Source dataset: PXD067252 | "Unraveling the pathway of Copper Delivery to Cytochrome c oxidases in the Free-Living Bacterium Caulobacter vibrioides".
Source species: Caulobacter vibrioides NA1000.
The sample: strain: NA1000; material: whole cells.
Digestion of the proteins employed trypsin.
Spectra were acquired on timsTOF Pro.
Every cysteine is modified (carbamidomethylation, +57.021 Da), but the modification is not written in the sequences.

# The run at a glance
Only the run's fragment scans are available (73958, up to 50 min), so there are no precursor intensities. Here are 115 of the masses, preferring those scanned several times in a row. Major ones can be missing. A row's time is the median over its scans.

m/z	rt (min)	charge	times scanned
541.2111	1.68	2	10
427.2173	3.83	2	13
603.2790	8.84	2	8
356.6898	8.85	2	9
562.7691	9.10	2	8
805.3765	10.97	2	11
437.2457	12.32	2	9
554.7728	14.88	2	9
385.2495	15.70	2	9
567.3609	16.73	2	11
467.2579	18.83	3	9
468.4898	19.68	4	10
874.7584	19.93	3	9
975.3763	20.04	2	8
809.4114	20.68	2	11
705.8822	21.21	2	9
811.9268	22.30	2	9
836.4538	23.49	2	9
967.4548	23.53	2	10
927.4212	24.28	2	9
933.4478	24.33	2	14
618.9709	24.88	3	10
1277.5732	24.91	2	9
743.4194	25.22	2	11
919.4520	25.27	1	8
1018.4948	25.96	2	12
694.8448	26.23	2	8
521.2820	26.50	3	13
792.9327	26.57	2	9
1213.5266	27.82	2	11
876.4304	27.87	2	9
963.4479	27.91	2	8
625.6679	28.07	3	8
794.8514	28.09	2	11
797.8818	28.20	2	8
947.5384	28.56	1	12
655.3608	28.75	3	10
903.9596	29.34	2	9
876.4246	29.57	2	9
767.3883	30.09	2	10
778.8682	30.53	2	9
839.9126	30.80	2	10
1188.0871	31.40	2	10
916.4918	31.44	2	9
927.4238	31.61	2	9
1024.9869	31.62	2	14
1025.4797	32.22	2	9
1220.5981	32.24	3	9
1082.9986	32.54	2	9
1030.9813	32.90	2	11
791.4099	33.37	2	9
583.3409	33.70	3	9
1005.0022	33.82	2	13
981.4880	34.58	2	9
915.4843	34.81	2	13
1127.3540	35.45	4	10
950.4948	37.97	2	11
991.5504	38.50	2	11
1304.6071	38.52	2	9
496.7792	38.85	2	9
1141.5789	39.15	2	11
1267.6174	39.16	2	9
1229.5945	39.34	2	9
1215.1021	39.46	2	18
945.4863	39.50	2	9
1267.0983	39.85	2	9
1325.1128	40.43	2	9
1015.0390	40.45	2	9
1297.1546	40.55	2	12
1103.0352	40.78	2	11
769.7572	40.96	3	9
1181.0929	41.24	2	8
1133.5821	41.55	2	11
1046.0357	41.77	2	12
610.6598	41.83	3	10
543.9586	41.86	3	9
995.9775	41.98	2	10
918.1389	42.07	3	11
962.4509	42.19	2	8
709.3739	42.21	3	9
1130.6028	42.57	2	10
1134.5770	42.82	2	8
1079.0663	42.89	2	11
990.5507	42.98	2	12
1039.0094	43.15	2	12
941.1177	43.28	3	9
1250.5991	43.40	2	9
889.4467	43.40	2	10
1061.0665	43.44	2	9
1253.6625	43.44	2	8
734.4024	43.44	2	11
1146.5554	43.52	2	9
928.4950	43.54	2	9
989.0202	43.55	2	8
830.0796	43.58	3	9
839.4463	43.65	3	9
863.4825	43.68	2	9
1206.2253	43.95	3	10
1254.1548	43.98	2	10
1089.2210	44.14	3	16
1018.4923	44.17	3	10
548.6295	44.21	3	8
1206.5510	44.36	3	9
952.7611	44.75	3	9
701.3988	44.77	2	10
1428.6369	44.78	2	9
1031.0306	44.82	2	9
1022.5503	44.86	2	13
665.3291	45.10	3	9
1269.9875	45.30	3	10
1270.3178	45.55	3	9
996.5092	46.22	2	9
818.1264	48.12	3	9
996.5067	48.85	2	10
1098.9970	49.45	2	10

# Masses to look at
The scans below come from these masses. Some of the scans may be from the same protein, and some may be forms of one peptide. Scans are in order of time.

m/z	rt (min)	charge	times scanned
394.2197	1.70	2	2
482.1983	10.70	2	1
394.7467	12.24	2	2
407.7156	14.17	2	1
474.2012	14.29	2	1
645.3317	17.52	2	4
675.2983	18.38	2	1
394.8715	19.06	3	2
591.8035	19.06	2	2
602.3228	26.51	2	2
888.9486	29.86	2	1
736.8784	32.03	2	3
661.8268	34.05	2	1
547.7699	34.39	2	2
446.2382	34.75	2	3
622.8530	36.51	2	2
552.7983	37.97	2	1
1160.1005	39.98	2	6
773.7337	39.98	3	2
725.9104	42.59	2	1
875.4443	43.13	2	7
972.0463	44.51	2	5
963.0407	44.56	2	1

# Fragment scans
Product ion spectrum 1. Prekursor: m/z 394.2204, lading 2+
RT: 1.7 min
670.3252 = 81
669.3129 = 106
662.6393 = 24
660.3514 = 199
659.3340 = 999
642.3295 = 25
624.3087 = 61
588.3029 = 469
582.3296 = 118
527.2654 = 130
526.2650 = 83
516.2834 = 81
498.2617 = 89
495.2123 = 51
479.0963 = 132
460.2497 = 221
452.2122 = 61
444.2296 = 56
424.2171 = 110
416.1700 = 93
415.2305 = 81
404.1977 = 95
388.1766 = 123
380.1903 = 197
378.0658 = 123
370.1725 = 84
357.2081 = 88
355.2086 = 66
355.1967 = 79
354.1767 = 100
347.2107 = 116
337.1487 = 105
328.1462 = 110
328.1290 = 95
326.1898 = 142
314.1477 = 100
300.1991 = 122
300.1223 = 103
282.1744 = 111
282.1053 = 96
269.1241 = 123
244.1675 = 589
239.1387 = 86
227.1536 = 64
Candidate sequences:
* KAGASEPK - 0.98
From: ATP-dependent clp protease ATP-binding subunit ClpA (clpA, A0A0H3C9D6)
Annotation:
| m/z | ion |
|---|---|
| 659.3340 | y7 |
| 244.1675 | y2 |
| 588.3029 | y6 |
| 526.2650 | b6-H2O |
| 415.2305 | b5 |
| 355.1967 | y3-H2O |
| 624.3087 | b7-NH3 |

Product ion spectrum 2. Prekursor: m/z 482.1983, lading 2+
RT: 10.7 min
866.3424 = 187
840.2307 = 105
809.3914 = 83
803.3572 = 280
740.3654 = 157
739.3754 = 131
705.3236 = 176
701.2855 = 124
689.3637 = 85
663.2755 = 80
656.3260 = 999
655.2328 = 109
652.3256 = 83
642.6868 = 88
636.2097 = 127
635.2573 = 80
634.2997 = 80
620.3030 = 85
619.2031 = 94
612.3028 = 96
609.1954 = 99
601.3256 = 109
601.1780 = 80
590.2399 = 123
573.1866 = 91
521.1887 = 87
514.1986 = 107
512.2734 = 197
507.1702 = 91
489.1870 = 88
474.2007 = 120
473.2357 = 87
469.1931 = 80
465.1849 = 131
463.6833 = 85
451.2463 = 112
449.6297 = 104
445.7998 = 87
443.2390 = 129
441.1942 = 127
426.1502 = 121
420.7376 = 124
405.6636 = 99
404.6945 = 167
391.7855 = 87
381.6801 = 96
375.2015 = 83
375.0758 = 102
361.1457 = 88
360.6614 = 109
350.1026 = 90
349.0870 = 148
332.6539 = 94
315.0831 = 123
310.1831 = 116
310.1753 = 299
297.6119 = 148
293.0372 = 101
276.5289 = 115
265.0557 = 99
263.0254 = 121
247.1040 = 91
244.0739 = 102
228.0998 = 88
Candidate sequences:
* CM[+15.9949]GSTTYK - 0.99
From: ATP-dependent clp protease ATP-binding subunit ClpA (clpA, A0A0H3C9D6)
Annotation:
| m/z | ion |
|---|---|
| 656.3260 | y6 |
| 310.1753 | y2 |
| 803.3572 | y7 |
| 512.2734 | y4 |
| 636.2097 | b6-H2O |
| 244.0739 | b2-CH4SO |

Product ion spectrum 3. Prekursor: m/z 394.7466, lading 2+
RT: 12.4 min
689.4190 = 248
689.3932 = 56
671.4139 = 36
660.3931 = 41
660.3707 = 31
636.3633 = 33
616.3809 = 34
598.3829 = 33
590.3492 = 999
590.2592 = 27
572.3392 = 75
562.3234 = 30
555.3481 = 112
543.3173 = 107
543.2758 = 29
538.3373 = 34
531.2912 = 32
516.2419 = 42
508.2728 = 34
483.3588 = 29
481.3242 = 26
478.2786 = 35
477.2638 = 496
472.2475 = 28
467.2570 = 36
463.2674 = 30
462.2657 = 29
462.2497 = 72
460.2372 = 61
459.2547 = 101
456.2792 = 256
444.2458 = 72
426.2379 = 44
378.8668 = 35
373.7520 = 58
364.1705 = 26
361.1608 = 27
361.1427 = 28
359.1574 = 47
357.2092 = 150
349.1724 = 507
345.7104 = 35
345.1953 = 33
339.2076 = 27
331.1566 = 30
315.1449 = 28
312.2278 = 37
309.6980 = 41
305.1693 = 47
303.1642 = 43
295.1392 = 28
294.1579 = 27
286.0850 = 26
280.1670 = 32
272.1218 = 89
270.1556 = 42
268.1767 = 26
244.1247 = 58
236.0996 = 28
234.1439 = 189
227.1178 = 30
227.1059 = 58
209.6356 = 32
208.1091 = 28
Candidate sequences:
* VVLKDSK - 0.99
From: ATP-dependent clp protease ATP-binding subunit ClpA (clpA, A0A0H3C9D6)
Annotation:
| m/z | ion |
|---|---|
| 590.3492 | y5 |
| 349.1724 | y3 |
| 477.2638 | y4 |
| 456.2792 | internal-VLKD |
| 689.4190 | y6 |
| 234.1439 | y2 |
| 357.2092 | internal-LKD |
| 555.3481 | b5 |
| 459.2547 | y4-H2O |
| 572.3392 | y5-H2O |
| 444.2458 | internal-LKDS |
| 460.2372 | y4-NH3 |
| 312.2278 | b3 |
| 671.4139 | y6-H2O |
| 331.1566 | y3-H2O |

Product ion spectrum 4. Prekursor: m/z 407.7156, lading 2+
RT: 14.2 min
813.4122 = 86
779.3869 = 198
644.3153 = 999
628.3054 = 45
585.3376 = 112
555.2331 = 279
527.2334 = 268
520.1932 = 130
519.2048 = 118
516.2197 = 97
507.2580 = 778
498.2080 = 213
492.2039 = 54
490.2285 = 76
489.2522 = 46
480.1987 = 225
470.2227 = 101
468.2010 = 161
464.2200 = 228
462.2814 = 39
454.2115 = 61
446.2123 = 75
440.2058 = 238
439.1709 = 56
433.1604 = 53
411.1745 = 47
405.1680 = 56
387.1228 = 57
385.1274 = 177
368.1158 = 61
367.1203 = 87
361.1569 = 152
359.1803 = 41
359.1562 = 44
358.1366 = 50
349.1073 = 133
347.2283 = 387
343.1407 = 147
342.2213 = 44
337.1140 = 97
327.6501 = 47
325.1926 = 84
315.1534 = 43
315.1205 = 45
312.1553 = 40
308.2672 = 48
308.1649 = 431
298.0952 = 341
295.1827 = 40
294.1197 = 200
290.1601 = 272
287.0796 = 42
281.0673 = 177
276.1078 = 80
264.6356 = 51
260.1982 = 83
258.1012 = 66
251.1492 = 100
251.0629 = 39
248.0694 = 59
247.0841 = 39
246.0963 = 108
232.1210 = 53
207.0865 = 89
Candidate sequences:
* GLHCSLK - 0.98
From: DUF5076 domain-containing protein (CCNA_03825, A0A0H3CDA6)
Annotation:
| m/z | ion |
|---|---|
| 644.3153 | y5 |
| 507.2580 | y4 |
| 347.2283 | y3 |
| 555.2331 | b5 |
| 290.1601 | b3-H2O |
| 440.2058 | a4 |
| 498.2080 | internal-LHCS |
| 385.1274 | internal-HCS |
| 468.2010 | b4 |
| 367.1203 | internal-HCS-H2O |
| 260.1982 | y2 |
| 490.2285 | y4-NH3 |
| 489.2522 | y4-H2O |

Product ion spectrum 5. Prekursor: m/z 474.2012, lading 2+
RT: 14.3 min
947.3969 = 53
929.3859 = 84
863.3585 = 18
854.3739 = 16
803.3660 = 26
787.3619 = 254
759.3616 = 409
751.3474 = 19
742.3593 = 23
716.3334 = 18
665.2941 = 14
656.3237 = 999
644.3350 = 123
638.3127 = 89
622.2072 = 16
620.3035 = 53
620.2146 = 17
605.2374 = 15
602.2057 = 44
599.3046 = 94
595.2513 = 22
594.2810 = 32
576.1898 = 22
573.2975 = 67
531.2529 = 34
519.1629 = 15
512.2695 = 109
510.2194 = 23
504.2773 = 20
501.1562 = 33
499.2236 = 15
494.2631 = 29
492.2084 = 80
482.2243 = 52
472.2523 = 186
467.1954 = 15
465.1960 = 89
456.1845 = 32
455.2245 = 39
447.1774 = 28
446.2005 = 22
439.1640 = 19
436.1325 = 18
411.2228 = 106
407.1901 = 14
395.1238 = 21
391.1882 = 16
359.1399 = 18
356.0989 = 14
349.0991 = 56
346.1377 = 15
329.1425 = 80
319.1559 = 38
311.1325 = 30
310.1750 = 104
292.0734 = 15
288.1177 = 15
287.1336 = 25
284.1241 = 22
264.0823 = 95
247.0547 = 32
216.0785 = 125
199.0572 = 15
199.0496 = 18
Relative to scan 2, this peptide measures about 15.99 Da lighter. Recurring here: that scan's y2, y4 and y6. Moved by the same mass: that scan's y7 to 787.3619.
Candidate sequences:
* CMGSTTYK - 0.99
From: ATP-dependent clp protease ATP-binding subunit ClpA (clpA, A0A0H3C9D6)
Annotation:
| m/z | ion |
|---|---|
| 656.3237 | y6 |
| 787.3619 | y7 |
| 512.2695 | y4 |
| 411.2228 | y3 |
| 310.1750 | y2 |
| 264.0823 | a2 |
| 599.3046 | y5 |
| 465.1960 | p-H2O++ |
| 638.3127 | y6-H2O |
| 349.0991 | b3 |
| 947.3969 | p |
| 494.2631 | y4-H2O |
| 436.1325 | b4 |
| 620.2146 | b6-H2O |
| 519.1629 | b5-H2O |
Likely co-fragmented peptide: SVDATPAER [z=2] - y4 472.2523, y5 573.2975, y6 644.3350, y7 759.3616

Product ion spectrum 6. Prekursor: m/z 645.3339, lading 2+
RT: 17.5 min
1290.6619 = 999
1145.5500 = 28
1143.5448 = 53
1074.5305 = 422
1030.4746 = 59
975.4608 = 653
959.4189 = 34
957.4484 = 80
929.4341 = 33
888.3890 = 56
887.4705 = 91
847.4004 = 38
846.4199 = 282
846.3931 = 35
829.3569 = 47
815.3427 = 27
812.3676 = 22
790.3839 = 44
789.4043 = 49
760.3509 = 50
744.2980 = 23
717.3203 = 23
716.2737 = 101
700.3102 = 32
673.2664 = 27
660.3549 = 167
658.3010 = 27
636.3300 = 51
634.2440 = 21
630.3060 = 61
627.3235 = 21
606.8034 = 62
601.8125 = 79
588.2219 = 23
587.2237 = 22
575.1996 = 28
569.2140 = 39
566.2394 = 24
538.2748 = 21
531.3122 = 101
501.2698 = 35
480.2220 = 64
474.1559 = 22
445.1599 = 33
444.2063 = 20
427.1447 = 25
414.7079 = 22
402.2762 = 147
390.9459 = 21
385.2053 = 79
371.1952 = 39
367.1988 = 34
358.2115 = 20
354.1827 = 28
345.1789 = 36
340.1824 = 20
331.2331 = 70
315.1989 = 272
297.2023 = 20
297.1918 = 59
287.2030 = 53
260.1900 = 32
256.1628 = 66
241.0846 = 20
Candidate sequences:
* SKVEGEEEAALK - 0.99
From: ATP-dependent clp protease ATP-binding subunit ClpA (clpA, A0A0H3C9D6)
Annotation:
| m/z | ion |
|---|---|
| 975.4608 | y9 |
| 1074.5305 | y10 |
| 846.4199 | y8 |
| 315.1989 | b3 |
| 660.3549 | y6 |
| 402.2762 | y4 |
| 531.3122 | y5 |
| 957.4484 | y9-H2O |
| 385.2053 | internal-EAAL |
| 601.8125 | y11++ |
| 331.2331 | y3 |
| 256.1628 | internal-AAL |
| 480.2220 | b9++ |
| 630.3060 | b6 |
| 297.1918 | b3-H2O |
| 1030.4746 | b10 |
| 888.3890 | b8 |
| 287.2030 | a3 |
| 1143.5448 | b11 |
| 636.3300 | p-H2O++ |
| 789.4043 | y7 |
| 501.2698 | b5 |
| 959.4189 | b9 |
| 414.7079 | y8-H2O++ |

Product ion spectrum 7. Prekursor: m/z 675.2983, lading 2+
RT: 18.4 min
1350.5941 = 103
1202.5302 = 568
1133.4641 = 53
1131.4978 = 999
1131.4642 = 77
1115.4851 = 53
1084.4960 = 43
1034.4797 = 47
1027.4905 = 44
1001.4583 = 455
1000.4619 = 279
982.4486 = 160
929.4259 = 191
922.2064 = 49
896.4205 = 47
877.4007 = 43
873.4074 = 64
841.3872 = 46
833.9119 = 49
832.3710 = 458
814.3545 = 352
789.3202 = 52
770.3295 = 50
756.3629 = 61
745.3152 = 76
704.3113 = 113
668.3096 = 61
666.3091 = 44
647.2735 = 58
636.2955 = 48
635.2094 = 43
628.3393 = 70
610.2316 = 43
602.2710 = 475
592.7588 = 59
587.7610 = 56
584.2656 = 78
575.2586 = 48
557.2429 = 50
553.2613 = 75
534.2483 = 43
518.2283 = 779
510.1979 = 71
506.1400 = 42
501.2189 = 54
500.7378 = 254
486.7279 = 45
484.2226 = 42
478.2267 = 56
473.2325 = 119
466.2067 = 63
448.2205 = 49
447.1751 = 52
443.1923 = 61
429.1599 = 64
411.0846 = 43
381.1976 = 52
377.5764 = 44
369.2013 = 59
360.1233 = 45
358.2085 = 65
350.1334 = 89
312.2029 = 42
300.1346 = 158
Candidate sequences:
* AGKTDETEPAMAE - 0.99
From: ATP-dependent clp protease ATP-binding subunit ClpA (clpA, A0A0H3C9D6)
Annotation:
| m/z | ion |
|---|---|
| 1131.4978 | b11 |
| 518.2283 | y5 |
| 1202.5302 | b12 |
| 602.2710 | b6 |
| 832.3710 | b8 |
| 814.3545 | b8-H2O |
| 1000.4619 | b10 |
| 500.7378 | b10++ |
| 929.4259 | b9 |
| 982.4486 | b10-H2O |
| 473.2325 | b5 |
| 350.1334 | y3 |
| 584.2656 | b6-H2O |
| 358.2085 | b4 |
| 592.7588 | b12-H2O++ |
| 647.2735 | y6 |
| 447.1751 | internal-TDET |
| 557.2429 | b11-H2O++ |

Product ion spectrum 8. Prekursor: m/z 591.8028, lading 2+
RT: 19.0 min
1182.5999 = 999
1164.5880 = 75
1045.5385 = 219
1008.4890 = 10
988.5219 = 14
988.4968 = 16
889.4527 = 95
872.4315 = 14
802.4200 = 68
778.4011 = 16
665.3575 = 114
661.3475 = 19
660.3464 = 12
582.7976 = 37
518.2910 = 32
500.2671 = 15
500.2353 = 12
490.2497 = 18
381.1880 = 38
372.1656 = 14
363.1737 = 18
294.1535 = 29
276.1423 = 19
Candidate sequences:
* HGVSHFITER - 0.99
From: Succinate dehydrogenase hydrophobic membrane anchor subunit (CCNA_03643, A0A0H3CDM8)
Annotation:
| m/z | ion |
|---|---|
| 1182.5999 | p |
| 1045.5385 | y9 |
| 665.3575 | y5 |
| 889.4527 | y7 |
| 802.4200 | y6 |
| 381.1880 | b4 |
| 582.7976 | p-H2O++ |
| 518.2910 | y4 |
| 294.1535 | b3 |
| 276.1423 | b3-H2O |
| 363.1737 | b4-H2O |
| 778.4011 | b7 |
| 988.5219 | y8 |
| 872.4315 | y7-NH3 |
| 372.1656 | internal-SHF |
| 500.2353 | b5-H2O |
| 1008.4890 | b9 |

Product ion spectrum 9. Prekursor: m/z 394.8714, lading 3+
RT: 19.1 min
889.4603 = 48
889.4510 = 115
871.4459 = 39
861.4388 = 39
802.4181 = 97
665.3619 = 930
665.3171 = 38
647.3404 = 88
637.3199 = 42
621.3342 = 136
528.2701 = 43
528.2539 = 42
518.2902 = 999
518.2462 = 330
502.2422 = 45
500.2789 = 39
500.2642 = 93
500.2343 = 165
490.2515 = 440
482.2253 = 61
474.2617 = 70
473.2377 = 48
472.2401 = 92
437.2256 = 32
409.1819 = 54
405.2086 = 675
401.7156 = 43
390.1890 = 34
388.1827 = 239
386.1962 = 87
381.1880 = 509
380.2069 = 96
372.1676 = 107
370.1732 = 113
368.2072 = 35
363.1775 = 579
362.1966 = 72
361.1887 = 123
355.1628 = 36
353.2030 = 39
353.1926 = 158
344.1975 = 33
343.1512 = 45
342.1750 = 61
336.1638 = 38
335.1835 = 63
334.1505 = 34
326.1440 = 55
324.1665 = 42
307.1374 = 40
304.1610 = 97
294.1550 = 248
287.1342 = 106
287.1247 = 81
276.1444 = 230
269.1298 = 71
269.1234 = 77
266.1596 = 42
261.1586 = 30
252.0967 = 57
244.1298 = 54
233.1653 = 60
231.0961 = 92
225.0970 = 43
The same neutral mass as scan 8, in a different charge state and at about the same time. The peaks in common include scan 8's b3, b4, y4, y5, y6 and y7.
Candidate sequences:
* HGVSHFITER - 0.99
From: Succinate dehydrogenase hydrophobic membrane anchor subunit (CCNA_03643, A0A0H3CDM8)
Annotation:
| m/z | ion |
|---|---|
| 518.2902 | y4 |
| 665.3619 | y5 |
| 405.2086 | y3 |
| 363.1775 | b4-H2O |
| 381.1880 | b4 |
| 490.2515 | a5 |
| 518.2462 | b5 |
| 294.1550 | b3 |
| 388.1827 | y3-NH3 |
| 276.1444 | b3-H2O |
| 500.2343 | b5-H2O |
| 353.1926 | a4 |
| 889.4510 | y7 |
| 372.1676 | internal-SHF |
| 287.1342 | y2-NH3 |
| 802.4181 | y6 |
| 304.1610 | y2 |
| 231.0961 | internal-TE |
| 233.1653 | internal-FI-CO |
| 244.1298 | internal-GVS |
| 225.0970 | internal-SH |
| 401.7156 | y6++ |
| 324.1665 | internal-VSH |
| 637.3199 | a6 |
| 266.1596 | a3 |
| 861.4388 | b8-H2O |
| 871.4459 | y7-H2O |
| 500.2789 | y4-H2O |
| 665.3171 | b6 |
| 261.1586 | internal-FI |

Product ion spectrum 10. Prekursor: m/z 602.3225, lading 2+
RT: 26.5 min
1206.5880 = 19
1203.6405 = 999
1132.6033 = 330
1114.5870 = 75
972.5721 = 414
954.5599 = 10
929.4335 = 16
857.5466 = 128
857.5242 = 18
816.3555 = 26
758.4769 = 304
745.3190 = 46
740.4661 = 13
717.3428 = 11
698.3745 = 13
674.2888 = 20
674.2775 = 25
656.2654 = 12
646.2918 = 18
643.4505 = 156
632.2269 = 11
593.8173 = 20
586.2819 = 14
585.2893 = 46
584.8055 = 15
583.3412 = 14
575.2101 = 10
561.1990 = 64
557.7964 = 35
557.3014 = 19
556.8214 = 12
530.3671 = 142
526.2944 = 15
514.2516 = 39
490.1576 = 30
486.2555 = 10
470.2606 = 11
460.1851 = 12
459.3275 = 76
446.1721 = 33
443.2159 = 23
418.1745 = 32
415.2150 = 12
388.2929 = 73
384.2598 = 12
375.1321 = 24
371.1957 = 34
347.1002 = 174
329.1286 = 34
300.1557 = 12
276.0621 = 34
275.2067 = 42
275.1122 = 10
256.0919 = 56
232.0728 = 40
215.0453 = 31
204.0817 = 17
Candidate sequences:
* ACDVDLAALKK - 0.99
From: ATP-dependent clp protease ATP-binding subunit ClpA (clpA, A0A0H3C9D6)
Annotation:
| m/z | ion |
|---|---|
| 1203.6405 | p |
| 972.5721 | y9 |
| 1132.6033 | y10 |
| 758.4769 | y7 |
| 347.1002 | b3 |
| 643.4505 | y6 |
| 530.3671 | y5 |
| 857.5466 | y8 |
| 459.3275 | y4 |
| 1114.5870 | y10-H2O |
| 388.2929 | y3 |
| 561.1990 | b5 |
| 745.3190 | b7 |
| 275.2067 | y2 |
| 232.0728 | b2 |
| 557.7964 | y10-H2O++ |
| 446.1721 | b4 |
| 418.1745 | a4 |
| 490.1576 | internal-CDVD |
| 816.3555 | b8 |
| 674.2775 | b6 |
| 375.1321 | internal-CDV |
| 443.2159 | internal-DVDL |
| 593.8173 | p-NH3++ |
| 204.0817 | a2 |
| 929.4335 | b9 |
| 740.4661 | y7-H2O |
| 384.2598 | internal-AALK |
| 656.2654 | b6-H2O |
| 300.1557 | internal-DLA |
| 954.5599 | y9-H2O |

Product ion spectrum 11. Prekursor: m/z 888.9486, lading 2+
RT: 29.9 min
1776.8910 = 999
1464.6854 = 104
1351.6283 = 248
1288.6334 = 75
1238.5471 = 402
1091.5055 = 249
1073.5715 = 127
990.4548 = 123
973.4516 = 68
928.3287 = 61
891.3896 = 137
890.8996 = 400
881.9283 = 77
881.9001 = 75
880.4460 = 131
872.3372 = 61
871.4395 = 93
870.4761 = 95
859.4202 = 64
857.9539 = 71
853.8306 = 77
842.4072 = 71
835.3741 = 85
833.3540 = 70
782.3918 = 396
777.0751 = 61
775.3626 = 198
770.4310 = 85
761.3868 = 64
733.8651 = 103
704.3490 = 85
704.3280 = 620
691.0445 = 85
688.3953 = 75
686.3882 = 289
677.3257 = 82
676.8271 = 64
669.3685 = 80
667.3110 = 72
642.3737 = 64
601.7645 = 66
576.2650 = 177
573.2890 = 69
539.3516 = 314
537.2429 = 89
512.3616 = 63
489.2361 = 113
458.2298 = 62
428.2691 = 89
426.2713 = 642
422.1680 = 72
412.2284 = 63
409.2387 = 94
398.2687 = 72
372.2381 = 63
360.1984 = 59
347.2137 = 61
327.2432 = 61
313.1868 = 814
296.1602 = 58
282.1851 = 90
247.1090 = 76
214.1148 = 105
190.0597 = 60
Candidate sequences:
* NVVLIM[+15.9949]TTNAGASDAQR - 0.99
From: ATP-dependent clp protease ATP-binding subunit ClpA (clpA, A0A0H3C9D6)
Annotation:
| m/z | ion |
|---|---|
| 1776.8910 | p |
| 313.1868 | b3 |
| 426.2713 | b4 |
| 704.3280 | y7 |
| 1238.5471 | y12 |
| 782.3918 | y15++ |
| 539.3516 | b5 |
| 686.3882 | b6 |
| 1091.5055 | y11 |
| 1351.6283 | y13 |
| 775.3626 | y8 |
| 576.2650 | y5 |
| 880.4460 | p-NH3++ |
| 1073.5715 | b10 |
| 990.4548 | y10 |
| 489.2361 | y4 |
| 214.1148 | b2 |
| 1464.6854 | y14 |
| 870.4761 | b8-H2O |
| 409.2387 | b4-NH3 |
| 871.4395 | b8-NH3 |
| 537.2429 | y11-H2O++ |
| 669.3685 | b6-NH3 |
| 1288.6334 | b13 |
| 667.3110 | y13-H2O++ |
| 973.4516 | y10-NH3 |
| 296.1602 | b3-NH3 |

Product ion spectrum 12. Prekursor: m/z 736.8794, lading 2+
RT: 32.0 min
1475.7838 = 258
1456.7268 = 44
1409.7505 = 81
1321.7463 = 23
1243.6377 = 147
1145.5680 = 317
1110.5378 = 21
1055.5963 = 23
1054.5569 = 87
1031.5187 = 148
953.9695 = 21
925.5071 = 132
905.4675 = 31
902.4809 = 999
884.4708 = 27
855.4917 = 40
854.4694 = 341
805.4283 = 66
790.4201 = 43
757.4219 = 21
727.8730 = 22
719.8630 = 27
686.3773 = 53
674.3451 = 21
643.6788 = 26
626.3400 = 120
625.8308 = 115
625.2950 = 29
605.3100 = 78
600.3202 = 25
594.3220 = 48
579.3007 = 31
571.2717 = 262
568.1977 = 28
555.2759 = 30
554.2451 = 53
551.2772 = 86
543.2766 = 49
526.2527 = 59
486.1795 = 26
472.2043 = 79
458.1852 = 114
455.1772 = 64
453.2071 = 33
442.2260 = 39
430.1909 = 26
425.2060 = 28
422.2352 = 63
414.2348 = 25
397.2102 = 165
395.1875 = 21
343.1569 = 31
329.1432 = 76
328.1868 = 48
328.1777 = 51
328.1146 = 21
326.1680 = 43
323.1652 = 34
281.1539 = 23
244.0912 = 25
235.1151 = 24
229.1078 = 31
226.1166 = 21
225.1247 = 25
Candidate sequences:
* IDVNEPTVEDTIK - 0.90
From: ATP-dependent clp protease ATP-binding subunit ClpA (clpA, A0A0H3C9D6)
Annotation:
| m/z | ion |
|---|---|
| 902.4809 | y8 |
| 1145.5680 | y10 |
| 571.2717 | b5 |
| 1031.5187 | y9 |
| 458.1852 | internal-DVNE |
| 605.3100 | y5 |
| 329.1432 | internal-DVN |
| 805.4283 | y7 |
| 554.2451 | b5-NH3 |
| 686.3773 | y6-H2O |
| 543.2766 | a5 |
| 328.1868 | b3 |
| 442.2260 | b4 |
| 425.2060 | b4-NH3 |
| 884.4708 | y8-H2O |
| 414.2348 | a4 |
| 244.0912 | internal-NE |
| 727.8730 | p-H2O++ |

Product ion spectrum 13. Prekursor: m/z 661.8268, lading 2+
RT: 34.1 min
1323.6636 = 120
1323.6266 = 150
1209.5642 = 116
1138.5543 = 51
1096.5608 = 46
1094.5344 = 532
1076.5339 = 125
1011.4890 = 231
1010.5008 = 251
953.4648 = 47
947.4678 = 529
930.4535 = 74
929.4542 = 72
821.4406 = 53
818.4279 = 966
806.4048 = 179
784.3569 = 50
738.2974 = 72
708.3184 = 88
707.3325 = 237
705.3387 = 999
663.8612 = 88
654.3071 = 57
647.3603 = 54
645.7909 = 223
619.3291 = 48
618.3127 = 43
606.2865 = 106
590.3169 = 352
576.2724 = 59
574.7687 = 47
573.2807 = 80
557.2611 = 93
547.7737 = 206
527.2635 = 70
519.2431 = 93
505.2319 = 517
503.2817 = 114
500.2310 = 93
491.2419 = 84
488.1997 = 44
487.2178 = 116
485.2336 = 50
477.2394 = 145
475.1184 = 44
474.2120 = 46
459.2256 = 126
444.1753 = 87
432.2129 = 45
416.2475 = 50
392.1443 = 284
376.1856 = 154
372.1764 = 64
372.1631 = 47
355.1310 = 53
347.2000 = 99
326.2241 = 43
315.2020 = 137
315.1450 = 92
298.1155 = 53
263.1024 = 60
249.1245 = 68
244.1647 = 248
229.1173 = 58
Candidate sequences:
* IDFEIDSSTAPK - 0.99
From: ATP-dependent clp protease ATP-binding subunit ClpA (clpA, A0A0H3C9D6)
Annotation:
| m/z | ion |
|---|---|
| 705.3387 | y7 |
| 818.4279 | y8 |
| 1094.5344 | y10 |
| 947.4678 | y9 |
| 505.2319 | b4 |
| 590.3169 | y6 |
| 392.1443 | internal-DFE |
| 244.1647 | y2 |
| 547.7737 | y10++ |
| 376.1856 | b3 |
| 315.2020 | y3 |
| 1076.5339 | y10-H2O |
| 1209.5642 | y11 |
| 487.2178 | b4-H2O |
| 503.2817 | y5 |
| 573.2807 | y6-NH3 |
| 930.4535 | y9-H2O iso1 |
| 929.4542 | y9-H2O |
| 263.1024 | internal-DF |
| 229.1173 | b2 |
| 416.2475 | y4 |
| 618.3127 | b5 |

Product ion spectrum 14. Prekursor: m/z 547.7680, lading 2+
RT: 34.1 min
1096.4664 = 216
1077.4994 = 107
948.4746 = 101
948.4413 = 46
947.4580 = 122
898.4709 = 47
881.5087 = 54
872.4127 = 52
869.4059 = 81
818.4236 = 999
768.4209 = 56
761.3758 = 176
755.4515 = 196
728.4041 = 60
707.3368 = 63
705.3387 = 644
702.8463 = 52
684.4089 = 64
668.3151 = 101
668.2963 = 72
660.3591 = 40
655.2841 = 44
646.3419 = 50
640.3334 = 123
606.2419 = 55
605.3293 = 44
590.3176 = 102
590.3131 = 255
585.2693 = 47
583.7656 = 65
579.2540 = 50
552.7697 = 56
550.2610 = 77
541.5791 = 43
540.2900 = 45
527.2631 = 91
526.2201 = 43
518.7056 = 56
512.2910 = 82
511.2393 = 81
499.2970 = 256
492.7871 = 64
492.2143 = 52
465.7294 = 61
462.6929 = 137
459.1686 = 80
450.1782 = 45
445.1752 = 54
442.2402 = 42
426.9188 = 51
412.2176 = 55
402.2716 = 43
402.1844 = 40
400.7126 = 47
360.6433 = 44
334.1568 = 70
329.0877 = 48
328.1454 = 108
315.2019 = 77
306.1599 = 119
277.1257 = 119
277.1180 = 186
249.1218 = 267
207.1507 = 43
Compared with scan 13, this peptide measures about 228.12 Da lighter. The peaks in common include that scan's y3, y6, y7, y8 and y9. Moved by the same mass: that scan's b4 to 277.1180 (b2 here).
Candidate sequences:
* FEIDSSTAPK - 0.99
From: ATP-dependent clp protease ATP-binding subunit ClpA (clpA, A0A0H3C9D6)
Annotation:
| m/z | ion |
|---|---|
| 818.4236 | y8 |
| 705.3387 | y7 |
| 249.1218 | a2 |
| 590.3131 | y6 |
| 277.1180 | b2 |
| 947.4580 | y9 |
| 315.2019 | y3 |
| 400.7126 | y8-H2O++ |

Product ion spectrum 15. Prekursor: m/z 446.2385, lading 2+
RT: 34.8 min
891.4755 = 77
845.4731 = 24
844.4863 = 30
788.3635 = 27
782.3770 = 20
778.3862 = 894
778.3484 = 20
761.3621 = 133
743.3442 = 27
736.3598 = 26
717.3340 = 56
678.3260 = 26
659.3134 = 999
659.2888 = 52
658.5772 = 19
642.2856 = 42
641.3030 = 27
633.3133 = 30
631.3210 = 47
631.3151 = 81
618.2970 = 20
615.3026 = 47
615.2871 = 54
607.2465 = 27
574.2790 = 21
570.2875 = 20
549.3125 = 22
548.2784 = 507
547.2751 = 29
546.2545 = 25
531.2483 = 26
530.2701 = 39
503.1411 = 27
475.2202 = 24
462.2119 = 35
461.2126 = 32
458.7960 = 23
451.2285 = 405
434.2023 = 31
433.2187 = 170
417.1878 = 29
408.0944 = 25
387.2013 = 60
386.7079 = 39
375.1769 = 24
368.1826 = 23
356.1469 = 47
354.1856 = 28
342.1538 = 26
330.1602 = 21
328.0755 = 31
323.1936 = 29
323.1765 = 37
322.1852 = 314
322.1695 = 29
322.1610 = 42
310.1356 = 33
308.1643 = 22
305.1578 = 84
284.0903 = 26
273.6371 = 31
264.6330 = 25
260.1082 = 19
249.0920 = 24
Candidate sequences:
* LFT[-18.0106]PEFR - 0.90
From: ATP-dependent clp protease ATP-binding subunit ClpA (clpA, A0A0H3C9D6)
Annotation:
| m/z | ion |
|---|---|
| 778.3862 | y6 |
| 548.2784 | y4 |
| 451.2285 | y3 |
| 322.1852 | y2 |
| 433.2187 | y3-H2O |
| 761.3621 | y6-NH3 |
| 305.1578 | y2-NH3 |
| 631.3210 | y5 |
| 530.2701 | y4-H2O |
| 310.1356 | internal-T[-18.0106]PE |
| 434.2023 | y3-NH3 |
| 531.2483 | y4-NH3 |
| 570.2875 | b5 |

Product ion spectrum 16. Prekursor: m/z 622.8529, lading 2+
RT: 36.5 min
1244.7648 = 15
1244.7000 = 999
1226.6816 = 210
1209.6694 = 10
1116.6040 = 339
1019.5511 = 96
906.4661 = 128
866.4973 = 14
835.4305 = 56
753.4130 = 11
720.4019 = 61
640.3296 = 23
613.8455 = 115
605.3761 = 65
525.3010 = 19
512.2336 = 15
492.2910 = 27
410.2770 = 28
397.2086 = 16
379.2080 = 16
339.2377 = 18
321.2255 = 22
Candidate sequences:
* KPLADDILFGR - 0.99
From: ATP-dependent clp protease ATP-binding subunit ClpA (clpA, A0A0H3C9D6)
Annotation:
| m/z | ion |
|---|---|
| 1244.7000 | p |
| 1116.6040 | y10 |
| 906.4661 | y8 |
| 613.8455 | p-H2O++ |
| 1019.5511 | y9 |
| 605.3761 | y5 |
| 720.4019 | y6 |
| 835.4305 | y7 |
| 410.2770 | b4 |
| 492.2910 | y4 |
| 640.3296 | b6 |
| 321.2255 | b3-H2O |
| 525.3010 | b5 |
| 339.2377 | b3 |
| 397.2086 | internal-PLAD |
| 379.2080 | y3 |
| 512.2336 | internal-PLADD |
| 866.4973 | b8 |
| 753.4130 | b7 |

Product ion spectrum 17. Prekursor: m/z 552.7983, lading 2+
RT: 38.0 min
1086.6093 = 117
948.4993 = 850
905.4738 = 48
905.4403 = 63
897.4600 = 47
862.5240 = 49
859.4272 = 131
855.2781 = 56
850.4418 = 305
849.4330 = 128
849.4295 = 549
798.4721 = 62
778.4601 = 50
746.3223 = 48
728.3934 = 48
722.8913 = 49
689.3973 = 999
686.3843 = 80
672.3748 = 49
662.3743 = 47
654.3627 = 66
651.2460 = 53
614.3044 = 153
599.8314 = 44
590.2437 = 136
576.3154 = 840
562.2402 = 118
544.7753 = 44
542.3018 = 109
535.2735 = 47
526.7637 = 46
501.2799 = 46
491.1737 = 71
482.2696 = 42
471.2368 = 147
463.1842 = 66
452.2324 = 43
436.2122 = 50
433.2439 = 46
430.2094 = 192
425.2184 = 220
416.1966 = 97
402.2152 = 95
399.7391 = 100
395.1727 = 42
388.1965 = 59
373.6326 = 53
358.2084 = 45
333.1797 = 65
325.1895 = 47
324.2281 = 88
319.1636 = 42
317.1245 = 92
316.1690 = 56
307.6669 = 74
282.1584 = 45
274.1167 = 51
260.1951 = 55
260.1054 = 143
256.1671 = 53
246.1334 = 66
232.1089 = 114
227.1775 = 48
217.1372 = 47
Candidate sequences:
* GVVCLGCVIK - 0.99
From: 6,7-dimethyl-8-ribityllumazine synthase 1 (ribH1, Q9A9S4)
Annotation:
| m/z | ion |
|---|---|
| 689.3973 | y6 |
| 948.4993 | y8 |
| 576.3154 | y5 |
| 425.2184 | y7++ |
| 430.2094 | internal-VCLG |
| 260.1054 | internal-VC |
| 849.4330 | y7 |
| 232.1089 | internal-VC-CO |
| 416.1966 | b4 |
| 317.1245 | internal-GCV |
| 491.1737 | internal-CLGC |
| 260.1951 | y2 |
| 256.1671 | b3 |
| 672.3748 | y6-NH3 |
| 746.3223 | b7 |
| 501.2799 | y4-H2O |

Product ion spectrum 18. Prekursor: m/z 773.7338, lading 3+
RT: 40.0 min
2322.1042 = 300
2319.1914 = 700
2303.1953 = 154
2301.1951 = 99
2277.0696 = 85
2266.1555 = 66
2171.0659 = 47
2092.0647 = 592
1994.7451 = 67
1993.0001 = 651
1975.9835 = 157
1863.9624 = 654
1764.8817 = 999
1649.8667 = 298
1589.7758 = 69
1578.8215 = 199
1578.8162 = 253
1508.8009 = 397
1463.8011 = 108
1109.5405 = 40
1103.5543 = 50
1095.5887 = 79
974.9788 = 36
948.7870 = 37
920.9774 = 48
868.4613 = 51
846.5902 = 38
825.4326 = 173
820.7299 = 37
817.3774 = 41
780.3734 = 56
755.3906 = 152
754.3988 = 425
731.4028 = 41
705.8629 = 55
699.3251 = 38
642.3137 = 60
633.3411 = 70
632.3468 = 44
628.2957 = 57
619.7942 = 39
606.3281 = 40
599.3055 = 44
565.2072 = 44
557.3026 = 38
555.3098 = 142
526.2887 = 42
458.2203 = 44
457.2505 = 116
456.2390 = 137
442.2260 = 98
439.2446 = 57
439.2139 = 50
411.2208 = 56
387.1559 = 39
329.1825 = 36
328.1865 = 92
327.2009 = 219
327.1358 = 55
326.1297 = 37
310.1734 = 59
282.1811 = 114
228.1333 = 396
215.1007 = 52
Candidate sequences:
* LNVEVDAAPTVDLNHVLNETR - 0.99
Annotation:
| m/z | ion |
|---|---|
| 1764.8817 | y16 |
| 2319.1914 | p |
| 1863.9624 | y17 |
| 1993.0001 | y18 |
| 2092.0647 | y19 |
| 754.3988 | y13++ |
| 228.1333 | b2 |
| 1649.8667 | y15 |
| 327.2009 | b3 |
| 1578.8215 | y14 |
| 825.4326 | y15++ |
| 1975.9835 | y18-NH3 |
| 555.3098 | b5 |
| 456.2390 | b4 |
| 442.2260 | internal-NVEV |
| 328.1865 | internal-VEV |
| 1095.5887 | y9 |
| 310.1734 | b3-NH3 |
| 705.8629 | y12++ |
| 215.1007 | internal-VD |
| 868.4613 | y7 |
| 439.2139 | b4-NH3 |
| 1103.5543 | y20++ |
| 458.2203 | internal-LNET |
| 526.2887 | internal-PTVDL |
| 731.4028 | y6 |

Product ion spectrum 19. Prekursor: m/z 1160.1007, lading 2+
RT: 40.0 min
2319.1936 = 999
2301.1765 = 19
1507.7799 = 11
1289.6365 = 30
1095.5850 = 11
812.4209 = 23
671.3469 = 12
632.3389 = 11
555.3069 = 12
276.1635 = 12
Candidate sequences:
* LNVEVDAAPTVDLNHVLNETR - 0.90
Annotation:
| m/z | ion |
|---|---|
| 2319.1936 | p |
| 812.4209 | b8 |
| 555.3069 | b5 |
| 276.1635 | y2 |
| 1507.7799 | y13 |
| 632.3389 | y5 |
| 1095.5850 | y9 |

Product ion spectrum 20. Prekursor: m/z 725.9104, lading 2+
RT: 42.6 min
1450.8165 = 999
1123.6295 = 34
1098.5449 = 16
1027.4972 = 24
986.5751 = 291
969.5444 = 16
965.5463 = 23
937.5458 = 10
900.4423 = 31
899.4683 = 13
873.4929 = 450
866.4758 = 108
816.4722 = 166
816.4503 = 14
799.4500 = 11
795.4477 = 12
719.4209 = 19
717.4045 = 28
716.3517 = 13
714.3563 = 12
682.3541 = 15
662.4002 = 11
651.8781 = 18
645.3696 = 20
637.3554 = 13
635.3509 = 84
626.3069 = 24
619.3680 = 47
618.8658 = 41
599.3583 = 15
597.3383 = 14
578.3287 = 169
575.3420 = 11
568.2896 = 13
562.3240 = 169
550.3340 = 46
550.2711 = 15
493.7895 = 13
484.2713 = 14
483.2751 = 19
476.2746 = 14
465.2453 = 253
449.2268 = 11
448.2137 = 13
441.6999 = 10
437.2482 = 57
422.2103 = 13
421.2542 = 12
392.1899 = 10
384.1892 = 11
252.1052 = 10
Candidate sequences:
* DVLHIGPGGFGLLR - 0.99
From: Antiporter protein (CCNA_00408, A0A0H3C6S0)
Annotation:
| m/z | ion |
|---|---|
| 1450.8165 | p |
| 873.4929 | y9 |
| 986.5751 | y10 |
| 465.2453 | b4 |
| 562.3240 | y11++ |
| 578.3287 | b5 |
| 816.4722 | y8 |
| 635.3509 | b6 |
| 437.2482 | y9++ |
| 619.3680 | y12++ iso1 |
| 550.3340 | a5 |
| 618.8658 | y12++ |
| 1123.6295 | y11 |
| 717.4045 | p-NH3++ |
| 645.3696 | y6-NH3 |
| 719.4209 | y7 |
| 969.5444 | y10-NH3 |
| 493.7895 | y10++ |
| 421.2542 | internal-LHIG |
| 662.4002 | y6 |
| 799.4500 | y8-NH3 |

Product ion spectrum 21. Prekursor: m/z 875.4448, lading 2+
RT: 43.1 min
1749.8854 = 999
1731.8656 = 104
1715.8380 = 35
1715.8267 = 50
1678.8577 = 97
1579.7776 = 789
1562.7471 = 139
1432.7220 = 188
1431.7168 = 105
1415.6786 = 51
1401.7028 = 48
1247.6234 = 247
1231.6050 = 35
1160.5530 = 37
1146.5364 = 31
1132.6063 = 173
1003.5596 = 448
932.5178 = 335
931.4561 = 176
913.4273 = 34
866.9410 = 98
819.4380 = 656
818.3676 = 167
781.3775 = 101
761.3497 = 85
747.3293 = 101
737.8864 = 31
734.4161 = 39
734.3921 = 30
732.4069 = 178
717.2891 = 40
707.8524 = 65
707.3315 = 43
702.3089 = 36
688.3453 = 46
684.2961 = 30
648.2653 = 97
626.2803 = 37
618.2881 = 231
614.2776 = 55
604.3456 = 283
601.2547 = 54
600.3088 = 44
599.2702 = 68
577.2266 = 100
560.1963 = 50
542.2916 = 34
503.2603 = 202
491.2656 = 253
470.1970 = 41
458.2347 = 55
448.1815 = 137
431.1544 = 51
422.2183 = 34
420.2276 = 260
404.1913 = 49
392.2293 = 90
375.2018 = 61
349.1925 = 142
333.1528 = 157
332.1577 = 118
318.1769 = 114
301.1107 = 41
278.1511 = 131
Candidate sequences:
* AVFGQDEALSQLAAAMK - 0.99
From: ATP-dependent clp protease ATP-binding subunit ClpA (clpA, A0A0H3C9D6)
Annotation:
| m/z | ion |
|---|---|
| 1749.8854 | p |
| 1579.7776 | y15 |
| 819.4380 | y8 |
| 1003.5596 | y10 |
| 932.5178 | y9 |
| 604.3456 | y6 |
| 420.2276 | y4 |
| 491.2656 | y5 |
| 1247.6234 | y12 |
| 618.2881 | b6 |
| 503.2603 | b5 |
| 1432.7220 | y14 |
| 732.4069 | y7 |
| 931.4561 | b9 |
| 1132.6063 | y11 |
| 818.3676 | b8 |
| 333.1528 | internal-FGQ |
| 349.1925 | y3 |
| 1562.7471 | y15-NH3 |
| 448.1815 | internal-FGQD |
| 278.1511 | y2 |
| 332.1577 | y3-NH3 |
| 318.1769 | b3 |
| 781.3775 | y15-H2O++ |
| 747.3293 | b7 |
| 866.9410 | p-NH3++ |
| 1678.8577 | y16 |
| 707.8524 | y14-H2O++ |
| 375.2018 | b4 |
| 601.2547 | b6-NH3 |
| 1415.6786 | y14-NH3 |
| 1401.7028 | b14 |
| 688.3453 | y13++ |
| 913.4273 | b9-H2O |
| 1146.5364 | b11 |

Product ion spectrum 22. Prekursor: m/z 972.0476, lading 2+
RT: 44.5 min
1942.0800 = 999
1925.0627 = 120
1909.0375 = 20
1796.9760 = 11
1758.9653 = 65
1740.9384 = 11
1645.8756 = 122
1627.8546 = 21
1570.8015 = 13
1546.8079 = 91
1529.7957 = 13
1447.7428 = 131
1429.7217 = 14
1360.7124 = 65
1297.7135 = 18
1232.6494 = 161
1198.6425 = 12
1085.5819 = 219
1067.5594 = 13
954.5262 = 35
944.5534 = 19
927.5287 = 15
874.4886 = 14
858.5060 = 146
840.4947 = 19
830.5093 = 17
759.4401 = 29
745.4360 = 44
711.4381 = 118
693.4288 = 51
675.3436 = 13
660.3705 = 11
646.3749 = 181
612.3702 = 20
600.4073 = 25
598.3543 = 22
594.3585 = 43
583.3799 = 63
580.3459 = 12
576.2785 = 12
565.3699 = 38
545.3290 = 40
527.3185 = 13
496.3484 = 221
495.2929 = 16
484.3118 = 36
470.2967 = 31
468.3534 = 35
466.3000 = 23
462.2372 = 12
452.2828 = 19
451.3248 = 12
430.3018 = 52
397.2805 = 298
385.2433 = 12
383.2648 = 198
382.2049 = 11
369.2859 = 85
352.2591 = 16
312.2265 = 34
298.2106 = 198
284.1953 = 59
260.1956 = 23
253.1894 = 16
Candidate sequences:
* IAIVVSQFNPEVTDGLLK - 0.98
From: 6,7-dimethyl-8-ribityllumazine synthase 1 (ribH1, Q9A9S4)
Annotation:
| m/z | ion |
|---|---|
| 397.2805 | b4 |
| 496.3484 | b5 |
| 1085.5819 | y10 |
| 383.2648 | internal-AIVV |
| 298.2106 | b3 |
| 646.3749 | y6 |
| 1232.6494 | y11 |
| 858.5060 | b8 |
| 1447.7428 | y13 |
| 1645.8756 | y15 |
| 711.4381 | b7 |
| 1546.8079 | y14 |
| 369.2859 | a4 |
| 1360.7124 | y12 |
| 1758.9653 | y16 |
| 583.3799 | b6 |
| 284.1953 | internal-AIV |
| 430.3018 | y4 |
| 693.4288 | b7-H2O |
| 545.3290 | y5 |
| 565.3699 | b6-H2O |
| 468.3534 | a5 |
| 312.2265 | internal-IVV |
| 260.1956 | y2 |
| 1627.8546 | y15-H2O |
| 840.4947 | b8-H2O |
| 1297.7135 | b12 |
| 830.5093 | a8 |
| 1429.7217 | y13-H2O |
| 874.4886 | y8 |
| 527.3185 | y5-H2O |
| 1570.8015 | b15 |
| 1198.6425 | b11 |
| 462.2372 | internal-VSQF |
| 1740.9384 | y16-H2O |
| 1796.9760 | b17 |

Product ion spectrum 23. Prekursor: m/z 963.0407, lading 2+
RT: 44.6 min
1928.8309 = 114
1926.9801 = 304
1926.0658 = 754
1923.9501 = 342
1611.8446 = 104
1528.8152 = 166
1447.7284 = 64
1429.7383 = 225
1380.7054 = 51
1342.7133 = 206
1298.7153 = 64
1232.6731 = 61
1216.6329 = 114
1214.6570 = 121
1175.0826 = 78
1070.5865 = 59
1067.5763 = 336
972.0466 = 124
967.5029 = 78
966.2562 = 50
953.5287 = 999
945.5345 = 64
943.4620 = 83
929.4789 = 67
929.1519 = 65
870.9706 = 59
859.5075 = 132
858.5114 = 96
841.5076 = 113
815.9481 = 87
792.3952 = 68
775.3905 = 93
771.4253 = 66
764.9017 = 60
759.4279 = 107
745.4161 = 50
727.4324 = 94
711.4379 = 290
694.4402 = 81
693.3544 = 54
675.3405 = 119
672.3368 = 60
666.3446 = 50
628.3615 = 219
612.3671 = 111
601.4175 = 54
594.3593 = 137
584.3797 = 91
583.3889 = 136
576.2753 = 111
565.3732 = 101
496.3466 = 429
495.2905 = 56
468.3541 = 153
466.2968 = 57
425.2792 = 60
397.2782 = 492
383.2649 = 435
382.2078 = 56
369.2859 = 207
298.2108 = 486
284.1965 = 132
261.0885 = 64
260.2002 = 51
Relative to scan 22, the neutral mass is about 18.01 Da lighter. The peaks in common include that scan's b3, b4, b5, b6, b7, b8 and y2. Shifted by that mass: that scan's y6 to 628.3615, y10 to 1067.5763, y11 to 1214.6570, y12 to 1342.7133, y13 to 1429.7383.
Candidate sequences:
* IAIVVSQFNPEVT[-18.0106]DGLLK - 0.60
* IAIVVSQFNPEVTD[-18.0106]GLLK - 0.30
From: 6,7-dimethyl-8-ribityllumazine synthase 1 (ribH1, Q9A9S4)
Annotation for the leading candidate:
| m/z | ion |
|---|---|
| 953.5287 | y9 |
| 397.2782 | b4 |
| 298.2108 | b3 |
| 383.2649 | internal-AIVV |
| 496.3466 | b5 |
| 1067.5763 | y10 |
| 711.4379 | b7 |
| 1429.7383 | y13 |
| 628.3615 | y6 |
| 369.2859 | a4 |
| 1342.7133 | y12 |
| 1528.8152 | y14 |
| 468.3541 | a5 |
| 583.3889 | b6 |
| 284.1965 | internal-AIV |
| 1214.6570 | y11 |
| 565.3732 | b6-H2O |
| 858.5114 | b8 |
| 727.4324 | y7 |
| 764.9017 | y14++ |
| 870.9706 | y16++ |
| 260.2002 | y2 |

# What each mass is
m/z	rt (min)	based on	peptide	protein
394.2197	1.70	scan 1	KAGASEPK	clpA
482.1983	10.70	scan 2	CM[+15.9949]GSTTYK	clpA
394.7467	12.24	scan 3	VVLKDSK	clpA
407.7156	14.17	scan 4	GLHCSLK	DUF5076 domain-containing protein (A0A0H3CDA6)
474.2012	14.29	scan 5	CMGSTTYK	clpA
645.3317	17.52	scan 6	SKVEGEEEAALK	clpA
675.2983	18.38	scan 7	AGKTDETEPAMAE	clpA
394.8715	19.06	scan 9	HGVSHFITER	Succinate dehydrogenase hydrophobic membrane anchor subunit (A0A0H3CDM8)
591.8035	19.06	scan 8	HGVSHFITER	Succinate dehydrogenase hydrophobic membrane anchor subunit (A0A0H3CDM8)
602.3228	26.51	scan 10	ACDVDLAALKK	clpA
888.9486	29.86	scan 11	NVVLIM[+15.9949]TTNAGASDAQR	clpA
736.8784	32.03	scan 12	IDVNEPTVEDTIK	clpA
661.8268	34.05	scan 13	IDFEIDSSTAPK	clpA
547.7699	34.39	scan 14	FEIDSSTAPK	clpA
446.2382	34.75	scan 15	LFT[-18.0106]PEFR	clpA
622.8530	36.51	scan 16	KPLADDILFGR	clpA
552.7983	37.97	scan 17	GVVCLGCVIK	ribH1
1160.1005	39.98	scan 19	LNVEVDAAPTVDLNHVLNETR	-
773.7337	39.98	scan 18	LNVEVDAAPTVDLNHVLNETR	-
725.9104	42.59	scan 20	DVLHIGPGGFGLLR	Antiporter protein (A0A0H3C6S0)
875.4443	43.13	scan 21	AVFGQDEALSQLAAAMK	clpA
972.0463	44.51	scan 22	IAIVVSQFNPEVTDGLLK	ribH1
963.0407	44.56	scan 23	IAIVVSQFNPEVT[-18.0106]DGLLK (site uncertain)	ribH1

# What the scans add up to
- Scans 1, 2, 3, 5, 6, 7, 10, 11, 12, 13, 14, 15, 16 and 21: 13 peptides of ATP-dependent clp protease ATP-binding subunit ClpA (clpA, A0A0H3C9D6). These scans cover residues 48-58, 146-153, 330-337, 356-368, 471-487, 610-626, 634-645, 647-653, 726-736 and 745-776 of its 776 residues.
- Scans 17, 22 and 23: 2 peptides of 6,7-dimethyl-8-ribityllumazine synthase 1 (ribH1, Q9A9S4). These scans cover residues 9-26 and 68-77 of its 153 residues.